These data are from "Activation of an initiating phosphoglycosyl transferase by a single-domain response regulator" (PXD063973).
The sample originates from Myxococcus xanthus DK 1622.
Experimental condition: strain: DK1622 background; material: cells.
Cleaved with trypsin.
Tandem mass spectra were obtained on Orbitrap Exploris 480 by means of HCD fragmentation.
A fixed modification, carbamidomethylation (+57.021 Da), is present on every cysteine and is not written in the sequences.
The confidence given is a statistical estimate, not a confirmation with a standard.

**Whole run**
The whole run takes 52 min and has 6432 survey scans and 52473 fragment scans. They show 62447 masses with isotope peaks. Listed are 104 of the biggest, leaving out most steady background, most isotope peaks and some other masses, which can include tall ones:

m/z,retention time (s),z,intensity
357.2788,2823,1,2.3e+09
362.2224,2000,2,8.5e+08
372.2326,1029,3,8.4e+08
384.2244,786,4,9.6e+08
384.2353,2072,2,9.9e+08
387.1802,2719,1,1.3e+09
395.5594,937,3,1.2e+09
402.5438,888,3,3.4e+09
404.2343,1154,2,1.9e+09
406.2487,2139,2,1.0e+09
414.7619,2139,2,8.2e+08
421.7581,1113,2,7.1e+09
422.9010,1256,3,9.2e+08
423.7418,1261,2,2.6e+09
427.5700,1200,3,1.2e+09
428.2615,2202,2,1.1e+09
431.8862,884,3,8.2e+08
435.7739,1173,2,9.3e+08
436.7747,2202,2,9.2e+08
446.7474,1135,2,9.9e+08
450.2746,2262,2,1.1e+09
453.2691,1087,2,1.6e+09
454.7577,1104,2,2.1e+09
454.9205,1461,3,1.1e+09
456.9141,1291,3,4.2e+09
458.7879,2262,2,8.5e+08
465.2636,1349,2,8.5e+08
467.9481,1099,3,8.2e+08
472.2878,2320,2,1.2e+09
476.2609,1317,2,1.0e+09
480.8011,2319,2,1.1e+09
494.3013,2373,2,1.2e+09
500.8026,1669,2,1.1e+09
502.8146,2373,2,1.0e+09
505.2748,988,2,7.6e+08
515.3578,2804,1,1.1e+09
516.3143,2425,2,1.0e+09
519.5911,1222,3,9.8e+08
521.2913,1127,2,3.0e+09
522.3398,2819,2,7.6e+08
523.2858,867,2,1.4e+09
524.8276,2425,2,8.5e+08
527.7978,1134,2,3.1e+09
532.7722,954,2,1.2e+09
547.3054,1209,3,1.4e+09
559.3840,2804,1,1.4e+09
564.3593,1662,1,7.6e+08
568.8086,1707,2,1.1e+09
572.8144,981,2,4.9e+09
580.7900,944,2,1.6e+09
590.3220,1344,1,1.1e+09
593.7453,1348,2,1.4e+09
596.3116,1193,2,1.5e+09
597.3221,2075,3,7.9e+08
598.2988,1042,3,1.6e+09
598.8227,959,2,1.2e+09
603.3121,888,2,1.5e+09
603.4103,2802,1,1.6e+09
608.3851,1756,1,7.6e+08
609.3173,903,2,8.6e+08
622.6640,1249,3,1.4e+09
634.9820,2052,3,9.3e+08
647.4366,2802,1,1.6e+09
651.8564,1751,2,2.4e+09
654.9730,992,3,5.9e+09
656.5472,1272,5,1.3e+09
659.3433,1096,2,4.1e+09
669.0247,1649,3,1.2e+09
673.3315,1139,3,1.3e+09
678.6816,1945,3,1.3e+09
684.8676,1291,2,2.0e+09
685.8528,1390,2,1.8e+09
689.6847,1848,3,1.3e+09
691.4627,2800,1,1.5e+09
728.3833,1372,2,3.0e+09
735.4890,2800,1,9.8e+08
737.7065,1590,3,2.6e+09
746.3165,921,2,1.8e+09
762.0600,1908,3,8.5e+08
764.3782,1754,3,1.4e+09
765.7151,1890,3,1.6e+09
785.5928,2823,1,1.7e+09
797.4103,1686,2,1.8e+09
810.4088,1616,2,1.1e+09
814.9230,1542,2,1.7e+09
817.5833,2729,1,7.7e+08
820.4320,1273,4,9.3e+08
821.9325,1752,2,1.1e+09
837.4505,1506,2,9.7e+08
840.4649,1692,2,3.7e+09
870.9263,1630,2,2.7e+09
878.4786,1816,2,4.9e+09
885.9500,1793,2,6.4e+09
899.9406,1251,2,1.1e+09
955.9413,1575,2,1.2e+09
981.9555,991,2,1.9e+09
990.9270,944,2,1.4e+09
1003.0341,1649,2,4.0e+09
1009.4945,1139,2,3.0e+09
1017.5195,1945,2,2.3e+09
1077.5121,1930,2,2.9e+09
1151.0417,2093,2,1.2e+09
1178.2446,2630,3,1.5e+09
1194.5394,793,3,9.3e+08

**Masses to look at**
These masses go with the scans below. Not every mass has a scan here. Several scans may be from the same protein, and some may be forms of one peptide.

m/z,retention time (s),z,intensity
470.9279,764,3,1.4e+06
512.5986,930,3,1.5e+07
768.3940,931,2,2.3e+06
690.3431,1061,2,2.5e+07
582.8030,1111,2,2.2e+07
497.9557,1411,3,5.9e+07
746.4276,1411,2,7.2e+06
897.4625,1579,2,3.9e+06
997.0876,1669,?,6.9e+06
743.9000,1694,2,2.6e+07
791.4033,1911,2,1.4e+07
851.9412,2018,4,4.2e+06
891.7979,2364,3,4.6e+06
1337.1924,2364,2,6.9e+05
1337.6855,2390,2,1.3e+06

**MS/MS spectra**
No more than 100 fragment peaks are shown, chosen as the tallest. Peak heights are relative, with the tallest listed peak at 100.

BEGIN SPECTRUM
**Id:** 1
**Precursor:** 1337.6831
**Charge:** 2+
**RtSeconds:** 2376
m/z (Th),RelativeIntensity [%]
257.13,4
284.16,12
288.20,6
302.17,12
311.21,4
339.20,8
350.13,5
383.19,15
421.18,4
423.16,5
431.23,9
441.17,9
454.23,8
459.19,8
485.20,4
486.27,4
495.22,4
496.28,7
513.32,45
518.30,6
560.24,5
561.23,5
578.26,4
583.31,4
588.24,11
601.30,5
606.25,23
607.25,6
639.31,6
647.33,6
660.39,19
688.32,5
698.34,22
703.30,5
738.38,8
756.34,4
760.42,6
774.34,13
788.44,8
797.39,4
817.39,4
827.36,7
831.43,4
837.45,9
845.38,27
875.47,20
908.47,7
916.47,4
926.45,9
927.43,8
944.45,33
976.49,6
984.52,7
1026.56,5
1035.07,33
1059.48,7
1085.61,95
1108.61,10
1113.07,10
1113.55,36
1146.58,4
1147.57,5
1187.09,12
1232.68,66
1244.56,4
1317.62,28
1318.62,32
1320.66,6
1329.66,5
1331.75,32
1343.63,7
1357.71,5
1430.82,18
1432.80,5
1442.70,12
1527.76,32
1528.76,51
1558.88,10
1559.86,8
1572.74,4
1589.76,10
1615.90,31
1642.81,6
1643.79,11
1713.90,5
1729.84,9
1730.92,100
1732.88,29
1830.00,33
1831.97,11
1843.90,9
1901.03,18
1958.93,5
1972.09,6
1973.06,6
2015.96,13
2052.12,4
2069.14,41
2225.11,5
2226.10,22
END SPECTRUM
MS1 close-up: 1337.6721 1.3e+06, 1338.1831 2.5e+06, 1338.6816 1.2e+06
Proposed peptide: AGQSDFPAAVN[+0.9840]GQVVFPLSQFPQLR 0.99
Matched peaks: b3 257.13, y2 288.20, PQL internal 339.20, SDF internal 350.13, b5-H2O 441.17, PAAVN[+0.9840] internal 454.23, b5 459.19, FPQL internal 486.27, y4-NH3 496.28, y4 513.32, a6 578.26, b6-H2O 588.24, b6 606.25, y5 660.39, b7 703.30, b8-H2O 756.34, b8 774.34, y6 788.44, a9 817.39, b9-H2O 827.36, b9 845.38, y7 875.47, b10-NH3 927.43, b10 944.45, y19-NH3++ 1026.56, y19++ 1035.07, b11 1059.48, y9 1085.61, y20++ 1108.61, y10 1232.68, b13 1244.56, y11 1331.75, b14 1343.63, y12 1430.82, b15 1442.70, y13 1558.88, b16-NH3 1572.74, b16 1589.76, y14 1615.90, y15-NH3 1713.90, y15 1730.92, y16 1830.00, y17 1901.03, y18 1972.09, y19-NH3 2052.12, y19 2069.14

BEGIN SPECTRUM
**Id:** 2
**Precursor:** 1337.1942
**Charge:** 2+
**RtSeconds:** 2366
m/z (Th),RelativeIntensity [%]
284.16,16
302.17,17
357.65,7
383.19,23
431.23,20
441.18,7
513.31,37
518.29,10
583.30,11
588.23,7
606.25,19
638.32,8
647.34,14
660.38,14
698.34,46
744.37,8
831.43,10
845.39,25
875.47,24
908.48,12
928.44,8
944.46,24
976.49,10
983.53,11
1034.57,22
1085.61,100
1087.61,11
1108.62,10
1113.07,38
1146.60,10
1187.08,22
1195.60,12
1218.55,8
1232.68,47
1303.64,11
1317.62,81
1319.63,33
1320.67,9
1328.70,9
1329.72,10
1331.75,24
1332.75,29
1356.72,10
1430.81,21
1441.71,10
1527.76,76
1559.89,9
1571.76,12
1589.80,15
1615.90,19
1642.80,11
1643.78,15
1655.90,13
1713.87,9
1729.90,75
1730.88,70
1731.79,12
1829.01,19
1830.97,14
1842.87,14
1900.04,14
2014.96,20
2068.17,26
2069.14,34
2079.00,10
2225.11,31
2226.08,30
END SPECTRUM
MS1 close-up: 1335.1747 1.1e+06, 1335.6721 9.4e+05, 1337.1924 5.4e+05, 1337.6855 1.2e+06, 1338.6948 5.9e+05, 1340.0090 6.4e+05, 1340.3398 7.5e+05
Relative to scan 1, this peptide measures about 0.98 Da lighter. Shared peaks include that scan's y4, y5, y7, y9, y10, y11, y12 and y14. Shifted by that mass, divided by the ion's charge: that scan's b15 to 1441.71, y16 to 1829.01, y17 to 1900.04, y19 to 2068.17, y19++ to 1034.57.
Proposed peptide: AGQSDFPAAVNGQVVFPLSQFPQLR 0.99
Matched peaks: b5-H2O 441.18, y4 513.31, b6-H2O 588.23, b6 606.25, y5 660.38, b9 845.39, y7 875.47, y19++ 1034.57, y9 1085.61, y10 1232.68, precursor-NH3++ 1328.70, y11 1331.75, y11 isotope 1332.75, y12 1430.81, b15 1441.71, b16-NH3 1571.76, y14 1615.90, y16 1829.01, y17 1900.04, y19 2068.17
Apparently also in the isolation window: SITFPLGDISDPLPEDTDIETELR, 2+, precursor 1337.16. Ions: b3 302.17, y4 518.29, y5 647.34, y11 1317.62, y13 1527.76

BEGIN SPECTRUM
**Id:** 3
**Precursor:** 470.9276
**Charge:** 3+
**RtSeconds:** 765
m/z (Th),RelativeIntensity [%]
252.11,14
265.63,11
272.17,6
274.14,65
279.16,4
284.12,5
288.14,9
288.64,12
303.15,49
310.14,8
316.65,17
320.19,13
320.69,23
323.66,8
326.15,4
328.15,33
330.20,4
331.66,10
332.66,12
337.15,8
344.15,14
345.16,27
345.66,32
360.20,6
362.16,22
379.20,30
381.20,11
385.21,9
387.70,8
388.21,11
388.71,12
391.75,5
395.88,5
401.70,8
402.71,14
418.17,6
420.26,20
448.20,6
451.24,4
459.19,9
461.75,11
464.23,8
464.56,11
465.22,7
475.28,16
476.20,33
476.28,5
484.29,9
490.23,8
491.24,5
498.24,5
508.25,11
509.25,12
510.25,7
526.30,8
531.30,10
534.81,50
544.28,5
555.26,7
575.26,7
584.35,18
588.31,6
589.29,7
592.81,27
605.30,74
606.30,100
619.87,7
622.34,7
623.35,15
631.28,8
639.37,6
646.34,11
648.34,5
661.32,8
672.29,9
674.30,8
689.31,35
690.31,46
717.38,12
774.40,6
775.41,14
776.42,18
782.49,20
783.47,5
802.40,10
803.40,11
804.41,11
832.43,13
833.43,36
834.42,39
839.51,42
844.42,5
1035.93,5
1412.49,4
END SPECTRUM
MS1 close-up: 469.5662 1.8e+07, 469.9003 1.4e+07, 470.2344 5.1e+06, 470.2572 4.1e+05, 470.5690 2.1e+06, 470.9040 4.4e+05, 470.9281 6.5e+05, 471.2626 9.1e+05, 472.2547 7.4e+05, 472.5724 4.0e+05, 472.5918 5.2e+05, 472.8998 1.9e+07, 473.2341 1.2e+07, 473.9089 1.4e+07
Proposed peptide: DGAVTQGPATRPLK 0.90
Matched peaks: y7++ 391.75, y8++ 420.26, y9-H2O++ 475.28, y9++ 484.29, y10-NH3++ 526.30, y10++ 534.81, y11++ 584.35, y12++ 619.87, y13-H2O++ 639.37, y7 782.49, y8 839.51
Apparently also in the isolation window: SHHNVGGLPETMK, 3+, precursor 469.57. Ions: b3 362.16, y3 379.20, b4 476.20, y5 605.30, b7 689.31, y7 775.41, b8 802.40

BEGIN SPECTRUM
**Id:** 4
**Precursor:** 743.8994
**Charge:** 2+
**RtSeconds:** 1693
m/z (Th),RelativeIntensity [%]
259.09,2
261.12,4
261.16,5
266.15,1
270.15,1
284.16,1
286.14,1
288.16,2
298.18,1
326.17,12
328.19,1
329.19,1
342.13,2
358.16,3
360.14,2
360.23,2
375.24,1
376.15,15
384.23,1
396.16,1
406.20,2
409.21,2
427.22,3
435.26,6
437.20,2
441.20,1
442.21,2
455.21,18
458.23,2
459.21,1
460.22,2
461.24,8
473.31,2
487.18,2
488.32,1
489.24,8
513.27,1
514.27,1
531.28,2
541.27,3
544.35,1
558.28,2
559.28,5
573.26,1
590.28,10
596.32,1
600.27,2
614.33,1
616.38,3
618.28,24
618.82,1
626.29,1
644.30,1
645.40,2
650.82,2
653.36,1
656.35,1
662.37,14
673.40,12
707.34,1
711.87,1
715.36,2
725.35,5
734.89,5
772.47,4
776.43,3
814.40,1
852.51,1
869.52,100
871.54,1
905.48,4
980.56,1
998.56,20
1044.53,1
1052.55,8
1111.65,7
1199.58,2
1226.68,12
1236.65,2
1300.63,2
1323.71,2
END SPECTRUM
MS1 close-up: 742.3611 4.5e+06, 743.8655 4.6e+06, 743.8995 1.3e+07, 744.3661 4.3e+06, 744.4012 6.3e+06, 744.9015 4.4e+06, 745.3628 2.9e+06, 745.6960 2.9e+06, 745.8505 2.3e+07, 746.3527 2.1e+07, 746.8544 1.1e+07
Proposed peptide: YPDLEPVGGALTVR 0.99
Matched peaks: b2 261.12, PDL internal 326.17, DLE internal 358.16, y3 375.24, b3 376.15, y9++ 435.26, PDLE internal 455.21, a4 461.24, y4 488.32, b4 489.24, a5 590.28, y6 616.38, b5 618.28, y13-H2O++ 653.36, y13++ 662.37, y7 673.40, y8 772.47, b7 814.40, y9 869.52, y10-H2O 980.56, y10 998.56, y11 1111.65, y12 1226.68
Apparently also in the isolation window: SVTM[+15.9949]FEMTALVNK, 2+, precursor 743.87. Ions: y2 261.16, b3 288.16, y3 360.23, y4 473.31, y5 544.35, y7 776.43, y8 905.48, y9 1052.55, y10 1199.58, y11 1300.63

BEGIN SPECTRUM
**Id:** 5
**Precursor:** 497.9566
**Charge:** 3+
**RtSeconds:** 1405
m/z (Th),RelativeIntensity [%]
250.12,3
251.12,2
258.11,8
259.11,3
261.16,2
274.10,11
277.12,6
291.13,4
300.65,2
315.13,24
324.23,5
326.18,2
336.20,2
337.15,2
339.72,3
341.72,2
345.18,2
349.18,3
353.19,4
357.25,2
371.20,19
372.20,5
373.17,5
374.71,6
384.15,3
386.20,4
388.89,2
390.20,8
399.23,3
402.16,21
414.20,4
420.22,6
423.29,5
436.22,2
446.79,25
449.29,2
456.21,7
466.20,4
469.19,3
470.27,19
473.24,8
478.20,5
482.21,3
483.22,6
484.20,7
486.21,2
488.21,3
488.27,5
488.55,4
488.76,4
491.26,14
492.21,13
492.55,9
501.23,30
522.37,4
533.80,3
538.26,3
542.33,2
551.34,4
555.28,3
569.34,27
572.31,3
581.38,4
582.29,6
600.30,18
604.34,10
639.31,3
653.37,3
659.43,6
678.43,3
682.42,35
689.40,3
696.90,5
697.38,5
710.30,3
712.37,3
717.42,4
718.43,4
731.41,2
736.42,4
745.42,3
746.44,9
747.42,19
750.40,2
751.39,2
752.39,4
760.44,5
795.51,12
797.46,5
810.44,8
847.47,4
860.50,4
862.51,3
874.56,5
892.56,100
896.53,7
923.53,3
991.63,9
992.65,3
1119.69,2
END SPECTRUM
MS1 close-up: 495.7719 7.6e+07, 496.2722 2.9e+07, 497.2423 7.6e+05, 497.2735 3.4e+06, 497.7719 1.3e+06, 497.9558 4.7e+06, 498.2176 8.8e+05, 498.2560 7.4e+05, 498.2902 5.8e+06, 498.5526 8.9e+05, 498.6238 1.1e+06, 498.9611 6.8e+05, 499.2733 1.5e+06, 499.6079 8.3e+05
Proposed peptide: VSGEQVPLLVVHSK 0.99
Matched peaks: EQ internal 258.11, SGE internal 274.10, GEQ internal 315.13, PLL internal 324.23, VVH internal 336.20, y6++ 341.72, a4 345.18, y3-H2O 353.19, y3 371.20, b4 373.17, SGEQ internal 402.16, GEQV internal 414.20, VPLL internal 423.29, y8++ 446.79, LVVH internal 449.29, y4 470.27, a5 473.24, b5-H2O 483.22, b5-NH3 484.20, b5 501.23, PLLVV internal 522.37, y5 569.34, a6 572.31, b6-H2O 582.29, b6 600.30, y12++ 653.37, PLLVVH internal 659.43, y6 682.42, y13++ 696.90, precursor++ 746.44, y7 795.51, b8 810.44, y8-H2O 874.56, y8 892.56, b9 923.53, y9 991.63, y10 1119.69
Apparently also in the isolation window: FSAFGQPLK, 2+, precursor 497.77. Ions: y3 357.25, y5 542.33, y6 689.40, y8 847.47

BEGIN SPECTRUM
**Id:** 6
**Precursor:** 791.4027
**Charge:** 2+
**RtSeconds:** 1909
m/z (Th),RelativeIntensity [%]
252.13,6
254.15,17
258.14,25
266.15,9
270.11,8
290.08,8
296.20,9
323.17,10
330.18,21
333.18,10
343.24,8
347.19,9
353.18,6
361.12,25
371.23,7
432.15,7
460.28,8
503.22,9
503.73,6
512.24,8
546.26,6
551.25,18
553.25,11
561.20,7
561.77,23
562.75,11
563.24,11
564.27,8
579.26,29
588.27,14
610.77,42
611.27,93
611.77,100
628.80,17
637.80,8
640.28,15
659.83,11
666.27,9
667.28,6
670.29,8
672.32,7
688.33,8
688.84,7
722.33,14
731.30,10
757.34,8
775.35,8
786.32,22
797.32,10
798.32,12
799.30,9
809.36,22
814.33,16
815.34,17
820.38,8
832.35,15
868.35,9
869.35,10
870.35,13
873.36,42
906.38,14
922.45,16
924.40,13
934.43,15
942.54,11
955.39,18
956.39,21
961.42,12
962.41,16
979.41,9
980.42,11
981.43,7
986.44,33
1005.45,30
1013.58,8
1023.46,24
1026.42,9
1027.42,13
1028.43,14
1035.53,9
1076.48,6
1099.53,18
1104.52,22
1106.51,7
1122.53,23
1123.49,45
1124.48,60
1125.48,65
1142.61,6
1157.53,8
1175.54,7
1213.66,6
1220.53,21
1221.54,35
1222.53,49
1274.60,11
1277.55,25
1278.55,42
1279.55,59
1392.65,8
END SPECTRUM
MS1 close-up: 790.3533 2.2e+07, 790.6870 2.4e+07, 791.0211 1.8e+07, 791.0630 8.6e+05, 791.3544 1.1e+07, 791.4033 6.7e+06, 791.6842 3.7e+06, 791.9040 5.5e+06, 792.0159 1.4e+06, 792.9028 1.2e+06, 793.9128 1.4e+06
Proposed peptide: FTVSETGDSVVLTGVA 0.90
Matched peaks: b3-H2O 330.18, y4 347.19, y5 460.28, b5-H2O 546.26, b5 564.27, b9-H2O 906.38, b9 924.40, b10-H2O 1005.45, b10 1023.46, b11-H2O 1104.52, b11 1122.53
Apparently also in the isolation window: ACEAEGLTFIGPPASAMDSMGEK, 3+, precursor 790.35. Ions: y3 333.18, b3 361.12, b4 432.15, y5 551.25, b7 731.30, b8 832.35, y8 868.35, y9 955.39, b9 979.41, y10 1026.42, y12 1220.53, y13 1277.55

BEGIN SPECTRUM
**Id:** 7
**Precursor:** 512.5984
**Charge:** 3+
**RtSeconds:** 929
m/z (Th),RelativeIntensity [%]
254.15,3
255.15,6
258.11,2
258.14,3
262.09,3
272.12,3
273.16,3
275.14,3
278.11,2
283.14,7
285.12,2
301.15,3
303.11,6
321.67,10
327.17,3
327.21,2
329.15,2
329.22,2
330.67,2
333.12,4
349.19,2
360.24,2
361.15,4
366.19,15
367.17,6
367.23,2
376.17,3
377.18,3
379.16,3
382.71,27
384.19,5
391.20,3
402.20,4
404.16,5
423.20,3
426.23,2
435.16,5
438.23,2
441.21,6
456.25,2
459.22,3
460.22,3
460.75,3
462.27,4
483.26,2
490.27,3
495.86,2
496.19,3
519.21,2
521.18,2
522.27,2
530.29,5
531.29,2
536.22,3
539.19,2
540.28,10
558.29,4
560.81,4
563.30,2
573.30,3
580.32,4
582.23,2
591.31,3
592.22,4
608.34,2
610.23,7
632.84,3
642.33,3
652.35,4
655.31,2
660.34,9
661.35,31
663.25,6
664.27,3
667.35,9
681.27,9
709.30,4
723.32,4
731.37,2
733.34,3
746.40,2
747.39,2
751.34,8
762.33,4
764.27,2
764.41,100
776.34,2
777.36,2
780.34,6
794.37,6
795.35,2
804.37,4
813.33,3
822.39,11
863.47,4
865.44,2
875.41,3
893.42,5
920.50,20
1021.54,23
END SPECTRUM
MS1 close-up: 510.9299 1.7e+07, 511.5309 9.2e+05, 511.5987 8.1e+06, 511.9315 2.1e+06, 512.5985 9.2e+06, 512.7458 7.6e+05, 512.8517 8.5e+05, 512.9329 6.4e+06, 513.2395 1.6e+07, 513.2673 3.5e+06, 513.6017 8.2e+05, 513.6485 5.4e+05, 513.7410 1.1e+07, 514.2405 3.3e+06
Proposed peptide: DVGGSVTGVPSGYGKR 0.99
Matched peaks: GVP internal 254.15, VTG internal 258.14, b3 272.12, GYG internal 278.11, a4 301.15, b4 329.15, YGK internal 349.19, y3 360.24, y7++ 382.71, y9++ 460.75, y11++ 560.81, y5 580.32, y13++ 632.84, y14-H2O++ 652.35, b8-H2O 655.31, y14++ 661.35, y6 667.35, y7-H2O 746.40, y7-NH3 747.39, y7 764.41, y8 863.47, y9 920.50, y10 1021.54

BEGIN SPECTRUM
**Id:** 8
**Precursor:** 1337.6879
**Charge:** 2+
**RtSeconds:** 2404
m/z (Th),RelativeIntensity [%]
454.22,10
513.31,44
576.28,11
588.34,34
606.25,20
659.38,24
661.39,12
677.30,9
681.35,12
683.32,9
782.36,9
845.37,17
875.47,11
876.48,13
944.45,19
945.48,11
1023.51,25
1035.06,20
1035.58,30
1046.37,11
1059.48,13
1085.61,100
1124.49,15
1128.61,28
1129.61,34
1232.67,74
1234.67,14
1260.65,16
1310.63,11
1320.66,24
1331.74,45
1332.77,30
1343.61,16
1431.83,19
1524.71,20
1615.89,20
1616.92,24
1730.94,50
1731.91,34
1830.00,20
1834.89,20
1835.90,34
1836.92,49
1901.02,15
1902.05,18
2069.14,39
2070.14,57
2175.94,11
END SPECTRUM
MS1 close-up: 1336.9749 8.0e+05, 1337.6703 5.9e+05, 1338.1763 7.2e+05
Same precursor as scan 1 and at about the same time. Shared peaks include that scan's y10, y11, y14, y15, y16, y17, y19 and y19++.
Proposed peptide: AGQSDFPAAVN[+0.9840]GQVVFPLSQFPQLR 0.90
Matched peaks: y4 513.31, b6 606.25, b9 845.37, y7 875.47, b10 944.45, y19++ 1035.06, b11 1059.48, y9 1085.61, y10 1232.67, y11 1331.74, b14 1343.61, y14 1615.89, y15 1730.94, y16 1830.00, y17 1901.02, y19 2069.14, y19 isotope 2070.14

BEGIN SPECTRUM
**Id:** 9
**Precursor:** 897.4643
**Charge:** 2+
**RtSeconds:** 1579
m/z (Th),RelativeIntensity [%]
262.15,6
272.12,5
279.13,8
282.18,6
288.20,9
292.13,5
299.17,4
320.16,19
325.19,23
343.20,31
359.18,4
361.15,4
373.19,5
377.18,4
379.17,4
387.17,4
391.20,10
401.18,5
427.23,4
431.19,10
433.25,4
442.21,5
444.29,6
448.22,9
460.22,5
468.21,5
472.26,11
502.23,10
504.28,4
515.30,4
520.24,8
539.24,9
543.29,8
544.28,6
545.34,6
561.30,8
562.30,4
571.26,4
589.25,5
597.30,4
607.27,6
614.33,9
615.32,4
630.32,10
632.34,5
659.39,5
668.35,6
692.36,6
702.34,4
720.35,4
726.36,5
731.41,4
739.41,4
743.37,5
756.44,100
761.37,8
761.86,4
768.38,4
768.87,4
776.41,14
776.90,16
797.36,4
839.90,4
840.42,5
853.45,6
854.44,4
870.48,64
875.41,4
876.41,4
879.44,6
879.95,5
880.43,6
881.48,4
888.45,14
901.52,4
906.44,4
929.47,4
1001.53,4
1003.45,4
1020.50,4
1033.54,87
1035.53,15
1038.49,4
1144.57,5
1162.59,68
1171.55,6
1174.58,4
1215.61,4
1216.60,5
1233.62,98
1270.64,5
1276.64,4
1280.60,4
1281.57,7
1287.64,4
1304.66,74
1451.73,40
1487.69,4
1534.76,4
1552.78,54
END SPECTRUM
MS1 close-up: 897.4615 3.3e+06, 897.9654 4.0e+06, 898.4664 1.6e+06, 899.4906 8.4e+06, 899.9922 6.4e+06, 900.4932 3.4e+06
Proposed peptide: LQTFAAEYNPNTGVLR 0.99
Matched peaks: AAE internal 272.12, y2 288.20, TFA internal 320.16, b3-H2O 325.19, b3 343.20, QTF internal 377.18, TFAA internal 391.20, y8-NH3++ 427.23, QTFA internal 448.22, b4-H2O 472.26, b5-H2O 543.29, b5-NH3 544.28, y5 545.34, b5 561.30, b6-H2O 614.33, b6-NH3 615.32, b6 632.34, y6 659.39, y13++ 726.36, y7-NH3 739.41, b7-H2O 743.37, y7 756.44, b7 761.37, y14-NH3++ 768.38, y14++ 776.90, y8-NH3 853.45, y8 870.48, precursor-H2O++ 888.45, b8-H2O 906.44, y9 1033.54, b9 1038.49, y10-H2O 1144.57, y10 1162.59, y11-H2O 1215.61, y11-NH3 1216.60, y11 1233.62, y12-NH3 1287.64, y12 1304.66, y13 1451.73, y14-H2O 1534.76, y14 1552.78

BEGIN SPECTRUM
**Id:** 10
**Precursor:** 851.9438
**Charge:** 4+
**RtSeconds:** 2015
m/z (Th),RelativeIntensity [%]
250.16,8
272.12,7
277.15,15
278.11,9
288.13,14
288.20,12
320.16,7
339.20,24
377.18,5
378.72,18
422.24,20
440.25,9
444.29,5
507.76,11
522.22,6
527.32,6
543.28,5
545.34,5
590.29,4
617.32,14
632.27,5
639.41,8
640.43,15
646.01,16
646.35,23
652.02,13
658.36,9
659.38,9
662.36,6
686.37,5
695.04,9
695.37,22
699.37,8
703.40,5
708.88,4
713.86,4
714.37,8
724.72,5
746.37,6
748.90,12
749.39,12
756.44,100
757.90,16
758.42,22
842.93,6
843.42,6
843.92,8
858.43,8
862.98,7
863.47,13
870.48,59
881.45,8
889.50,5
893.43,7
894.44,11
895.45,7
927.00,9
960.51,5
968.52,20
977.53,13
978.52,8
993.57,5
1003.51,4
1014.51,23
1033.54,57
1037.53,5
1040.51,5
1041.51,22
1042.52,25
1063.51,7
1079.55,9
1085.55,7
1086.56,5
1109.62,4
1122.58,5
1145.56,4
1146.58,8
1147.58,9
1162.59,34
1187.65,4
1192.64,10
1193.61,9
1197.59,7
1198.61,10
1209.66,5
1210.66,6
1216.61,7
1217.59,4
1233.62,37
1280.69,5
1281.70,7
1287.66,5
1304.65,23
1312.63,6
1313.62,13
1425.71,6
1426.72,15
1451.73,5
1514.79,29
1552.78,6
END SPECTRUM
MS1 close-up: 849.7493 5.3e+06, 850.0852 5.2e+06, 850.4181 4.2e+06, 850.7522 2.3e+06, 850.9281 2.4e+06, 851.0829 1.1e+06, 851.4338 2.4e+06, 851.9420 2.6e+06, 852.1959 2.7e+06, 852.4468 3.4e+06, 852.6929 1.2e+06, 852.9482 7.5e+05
Relative to scan 9, the neutral mass is about 1610.83 Da heavier. Recurring here: that scan's y7, y8, y9, y10, y11, y12, y13 and y14.
Proposed peptide: FSATDGAVLQRPATVPLQTFAAEYNPNTGVLR 0.99
Matched peaks: AAE internal 272.12, YN internal 278.11, b3-H2O 288.13, y2 288.20, TFA internal 320.16, PLQ internal 339.20, QTF internal 377.18, y7++ 378.72, PLQT internal 440.25, y4 444.29, b5 522.22, y5-H2O 527.32, y5 545.34, y11++ 617.32, b7-H2O 632.27, PLQTFA internal 658.36, y6 659.38, b14-H2O++ 699.37, b15-H2O++ 748.90, b15-NH3++ 749.39, y7 756.44, b15++ 757.90, b17++ 862.98, y8 870.48, b18++ 927.00, b19-H2O++ 968.52, b19++ 977.53, y9 1033.54, y19-NH3++ 1037.53, b21++ 1086.56, y10-NH3 1145.56, b11 1146.58, b11 isotope 1147.58, y10 1162.59, y11-NH3 1216.61, y11 1233.62, y12 1304.65, y13 1451.73, b15 1514.79, y14 1552.78
Apparently also in the isolation window: MLLQVHDELLFEAPDAEVEQVK, 3+, precursor 851.77. Ions: y9 1014.51, b9 1079.55, y10 1085.55, b10 1192.64

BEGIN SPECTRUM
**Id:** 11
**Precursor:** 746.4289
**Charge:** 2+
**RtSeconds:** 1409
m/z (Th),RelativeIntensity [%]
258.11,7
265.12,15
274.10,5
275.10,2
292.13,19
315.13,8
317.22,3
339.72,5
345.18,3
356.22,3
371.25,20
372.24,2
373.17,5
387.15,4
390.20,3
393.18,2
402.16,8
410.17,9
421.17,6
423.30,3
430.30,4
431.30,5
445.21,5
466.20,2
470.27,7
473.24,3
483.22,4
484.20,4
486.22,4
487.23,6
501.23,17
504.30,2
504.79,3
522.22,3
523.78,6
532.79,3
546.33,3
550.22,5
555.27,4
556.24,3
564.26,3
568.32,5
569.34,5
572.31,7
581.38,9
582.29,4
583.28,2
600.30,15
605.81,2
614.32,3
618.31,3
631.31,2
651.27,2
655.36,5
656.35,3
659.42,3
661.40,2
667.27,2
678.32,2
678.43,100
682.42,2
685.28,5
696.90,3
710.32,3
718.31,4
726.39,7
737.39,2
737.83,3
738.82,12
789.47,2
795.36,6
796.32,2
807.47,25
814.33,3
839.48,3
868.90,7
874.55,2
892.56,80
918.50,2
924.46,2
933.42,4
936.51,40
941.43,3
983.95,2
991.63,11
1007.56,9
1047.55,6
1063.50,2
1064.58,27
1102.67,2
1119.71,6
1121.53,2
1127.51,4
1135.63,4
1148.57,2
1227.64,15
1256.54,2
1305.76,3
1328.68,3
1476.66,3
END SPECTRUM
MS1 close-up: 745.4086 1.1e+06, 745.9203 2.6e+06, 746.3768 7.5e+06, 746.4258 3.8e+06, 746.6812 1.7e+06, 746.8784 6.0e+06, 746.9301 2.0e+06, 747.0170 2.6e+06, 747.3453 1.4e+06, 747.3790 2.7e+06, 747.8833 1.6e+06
The same neutral mass as scan 5, in a different charge state and at about the same time. The peaks in common include scan 5's b6, y4, y5, y6, y8, y9, y10 and y13++.
Proposed peptide: VSGEQVPLLVVHSK 0.99
Matched peaks: SGE internal 274.10, GEQ internal 315.13, a4 345.18, b4 373.17, SGEQ internal 402.16, VPLL internal 423.30, y4 470.27, a5 473.24, b5-H2O 483.22, b5-NH3 484.20, b5 501.23, y5 569.34, a6 572.31, b6-H2O 582.29, b6-NH3 583.28, b6 600.30, PLLVVH internal 659.42, y6 682.42, y13++ 696.90, y8-H2O 874.55, y8 892.56, y9 991.63, y10-NH3 1102.67, y10 1119.71, y12 1305.76
Apparently also in the isolation window: YTYQEEPPLPVR, 2+, precursor 746.38. Ions: b2 265.12, b4 556.24, y5 581.38, y6 678.43, b5 685.28, y7 807.47, b6 814.33, y8 936.51, y9 1064.58, y10 1227.64, y11 1328.68

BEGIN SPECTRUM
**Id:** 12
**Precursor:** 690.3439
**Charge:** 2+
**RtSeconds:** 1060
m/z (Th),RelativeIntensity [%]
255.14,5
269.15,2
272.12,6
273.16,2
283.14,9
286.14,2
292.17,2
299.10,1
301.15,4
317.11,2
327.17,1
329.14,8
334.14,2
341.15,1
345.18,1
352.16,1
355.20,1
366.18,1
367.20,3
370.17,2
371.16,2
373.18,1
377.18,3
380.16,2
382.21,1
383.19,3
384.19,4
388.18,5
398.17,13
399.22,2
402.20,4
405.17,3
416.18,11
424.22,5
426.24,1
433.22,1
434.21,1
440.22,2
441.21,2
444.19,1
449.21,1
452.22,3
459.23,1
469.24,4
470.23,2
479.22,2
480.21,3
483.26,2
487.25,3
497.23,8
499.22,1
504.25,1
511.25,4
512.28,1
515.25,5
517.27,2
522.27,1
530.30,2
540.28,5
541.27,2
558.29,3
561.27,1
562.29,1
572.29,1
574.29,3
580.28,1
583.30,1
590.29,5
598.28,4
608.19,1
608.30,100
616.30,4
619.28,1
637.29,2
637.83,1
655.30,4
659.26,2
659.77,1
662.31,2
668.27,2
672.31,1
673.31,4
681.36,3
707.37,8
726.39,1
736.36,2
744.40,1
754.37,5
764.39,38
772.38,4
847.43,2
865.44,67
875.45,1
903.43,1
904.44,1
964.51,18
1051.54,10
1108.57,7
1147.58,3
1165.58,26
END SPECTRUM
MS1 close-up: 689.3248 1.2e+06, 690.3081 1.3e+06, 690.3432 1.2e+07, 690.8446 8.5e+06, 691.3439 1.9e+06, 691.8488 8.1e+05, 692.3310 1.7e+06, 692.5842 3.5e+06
Compared with scan 7, the neutral mass is about 156.10 Da lighter. The peaks in common include scan 7's b3 and b4. Moved by the same mass: scan 7's y5 to 424.22 (y4 here), y6 to 511.25 (y5 here), y7 to 608.30 (y6 here), y8 to 707.37 (y7 here), y9 to 764.39 (y8 here).
Proposed peptide: DVGGSVTGVPSGYGK 0.99
Matched peaks: b3 272.12, a4 301.15, b4 329.14, y7-H2O++ 345.18, y3 367.20, a5 388.18, b5-H2O 398.17, b5 416.18, y4 424.22, a6 487.25, b6-H2O 497.23, y5 511.25, b6 515.25, y11-H2O++ 517.27, y13-H2O++ 574.29, y13++ 583.30, y6-H2O 590.29, b7-H2O 598.28, y6 608.30, b7 616.30, b8-H2O 655.30, b8 673.31, y7 707.37, b9-H2O 754.37, y8 764.39, b9 772.38, y9-H2O 847.43, y9 865.44, y10 964.51, y11 1051.54, y12 1108.57, y13-H2O 1147.58, y13 1165.58

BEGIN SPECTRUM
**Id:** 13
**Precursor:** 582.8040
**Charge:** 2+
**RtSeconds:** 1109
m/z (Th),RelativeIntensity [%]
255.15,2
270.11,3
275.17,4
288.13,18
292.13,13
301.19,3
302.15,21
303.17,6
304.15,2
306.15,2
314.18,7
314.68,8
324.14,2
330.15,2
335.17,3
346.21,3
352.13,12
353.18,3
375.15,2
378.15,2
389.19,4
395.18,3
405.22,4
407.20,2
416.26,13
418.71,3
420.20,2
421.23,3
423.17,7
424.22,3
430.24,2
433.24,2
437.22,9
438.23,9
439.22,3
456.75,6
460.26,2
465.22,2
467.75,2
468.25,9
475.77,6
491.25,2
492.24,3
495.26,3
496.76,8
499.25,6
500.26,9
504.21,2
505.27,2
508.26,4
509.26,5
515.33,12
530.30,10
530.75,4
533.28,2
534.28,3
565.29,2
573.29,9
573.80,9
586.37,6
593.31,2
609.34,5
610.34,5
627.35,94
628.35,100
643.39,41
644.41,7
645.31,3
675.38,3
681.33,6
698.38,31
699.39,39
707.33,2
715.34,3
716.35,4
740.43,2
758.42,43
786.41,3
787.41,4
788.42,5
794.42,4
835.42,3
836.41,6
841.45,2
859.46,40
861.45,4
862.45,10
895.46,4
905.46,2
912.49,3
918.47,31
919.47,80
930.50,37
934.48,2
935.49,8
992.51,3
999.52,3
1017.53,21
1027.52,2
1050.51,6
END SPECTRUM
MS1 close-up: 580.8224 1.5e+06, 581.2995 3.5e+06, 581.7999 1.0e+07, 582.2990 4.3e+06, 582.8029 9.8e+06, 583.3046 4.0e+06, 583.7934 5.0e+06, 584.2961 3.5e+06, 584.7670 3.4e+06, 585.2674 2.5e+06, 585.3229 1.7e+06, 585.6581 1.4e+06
Proposed peptide: FSATDGAVLQR 0.99
Matched peaks: b3-H2O 288.13, y2 303.17, b3 306.15, SATD internal 375.15, b4-H2O 389.19, b4 407.20, y3 416.26, y8-H2O++ 421.23, y8++ 430.24, y9-H2O++ 456.75, y10-H2O++ 500.26, b5-H2O 504.21, y4 515.33, precursor-H2O++ 573.80, y5 586.37, y6 643.39, y7 758.42, y8-H2O 841.45, y8 859.46, y9-H2O 912.49, y9 930.50, y10-H2O 999.52, y10 1017.53

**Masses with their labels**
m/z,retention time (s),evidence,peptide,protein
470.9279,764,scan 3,DGAVTQGPATRPLK,"Iron-sulfur cluster-binding protein, Rieske family (Q1CVT5)"
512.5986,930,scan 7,DVGGSVTGVPSGYGKR,"Iron-sulfur cluster-binding protein, Rieske family (Q1CVT5)"
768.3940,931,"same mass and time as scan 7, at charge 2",DVGGSVTGVPSGYGKR,"Iron-sulfur cluster-binding protein, Rieske family (Q1CVT5)"
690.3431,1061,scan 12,DVGGSVTGVPSGYGK,"Iron-sulfur cluster-binding protein, Rieske family (Q1CVT5)"
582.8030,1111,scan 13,FSATDGAVLQR,"Iron-sulfur cluster-binding protein, Rieske family (Q1CVT5)"
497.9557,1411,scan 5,VSGEQVPLLVVHSK,"Iron-sulfur cluster-binding protein, Rieske family (Q1CVT5)"
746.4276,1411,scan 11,VSGEQVPLLVVHSK,"Iron-sulfur cluster-binding protein, Rieske family (Q1CVT5)"
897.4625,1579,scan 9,LQTFAAEYNPNTGVLR,"Iron-sulfur cluster-binding protein, Rieske family (Q1CVT5)"
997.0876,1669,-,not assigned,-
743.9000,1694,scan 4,YPDLEPVGGALTVR,"Iron-sulfur cluster-binding protein, Rieske family (Q1CVT5)"
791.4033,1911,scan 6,FTVSETGDSVVLTGVA,"Iron-sulfur cluster-binding protein, Rieske family (Q1CVT5)"
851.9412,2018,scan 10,FSATDGAVLQRPATVPLQTFAAEYNPNTGVLR,"Iron-sulfur cluster-binding protein, Rieske family (Q1CVT5)"
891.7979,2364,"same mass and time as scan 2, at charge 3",AGQSDFPAAVNGQVVFPLSQFPQLR,"Iron-sulfur cluster-binding protein, Rieske family (Q1CVT5)"
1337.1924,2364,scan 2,AGQSDFPAAVNGQVVFPLSQFPQLR,"Iron-sulfur cluster-binding protein, Rieske family (Q1CVT5)"
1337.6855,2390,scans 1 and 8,AGQSDFPAAVN[+0.9840]GQVVFPLSQFPQLR,"Iron-sulfur cluster-binding protein, Rieske family (Q1CVT5)"

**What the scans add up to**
- Scans 1, 2, 3, 4, 5, 6, 7, 8, 9, 10, 11, 12 and 13: 10 peptides of Iron-sulfur cluster-binding protein, Rieske family (MXAN_7381, Q1CVT5). These scans cover residues 55-82, 120-151, 156-196, 242-255 and 257-272 of its 272 residues.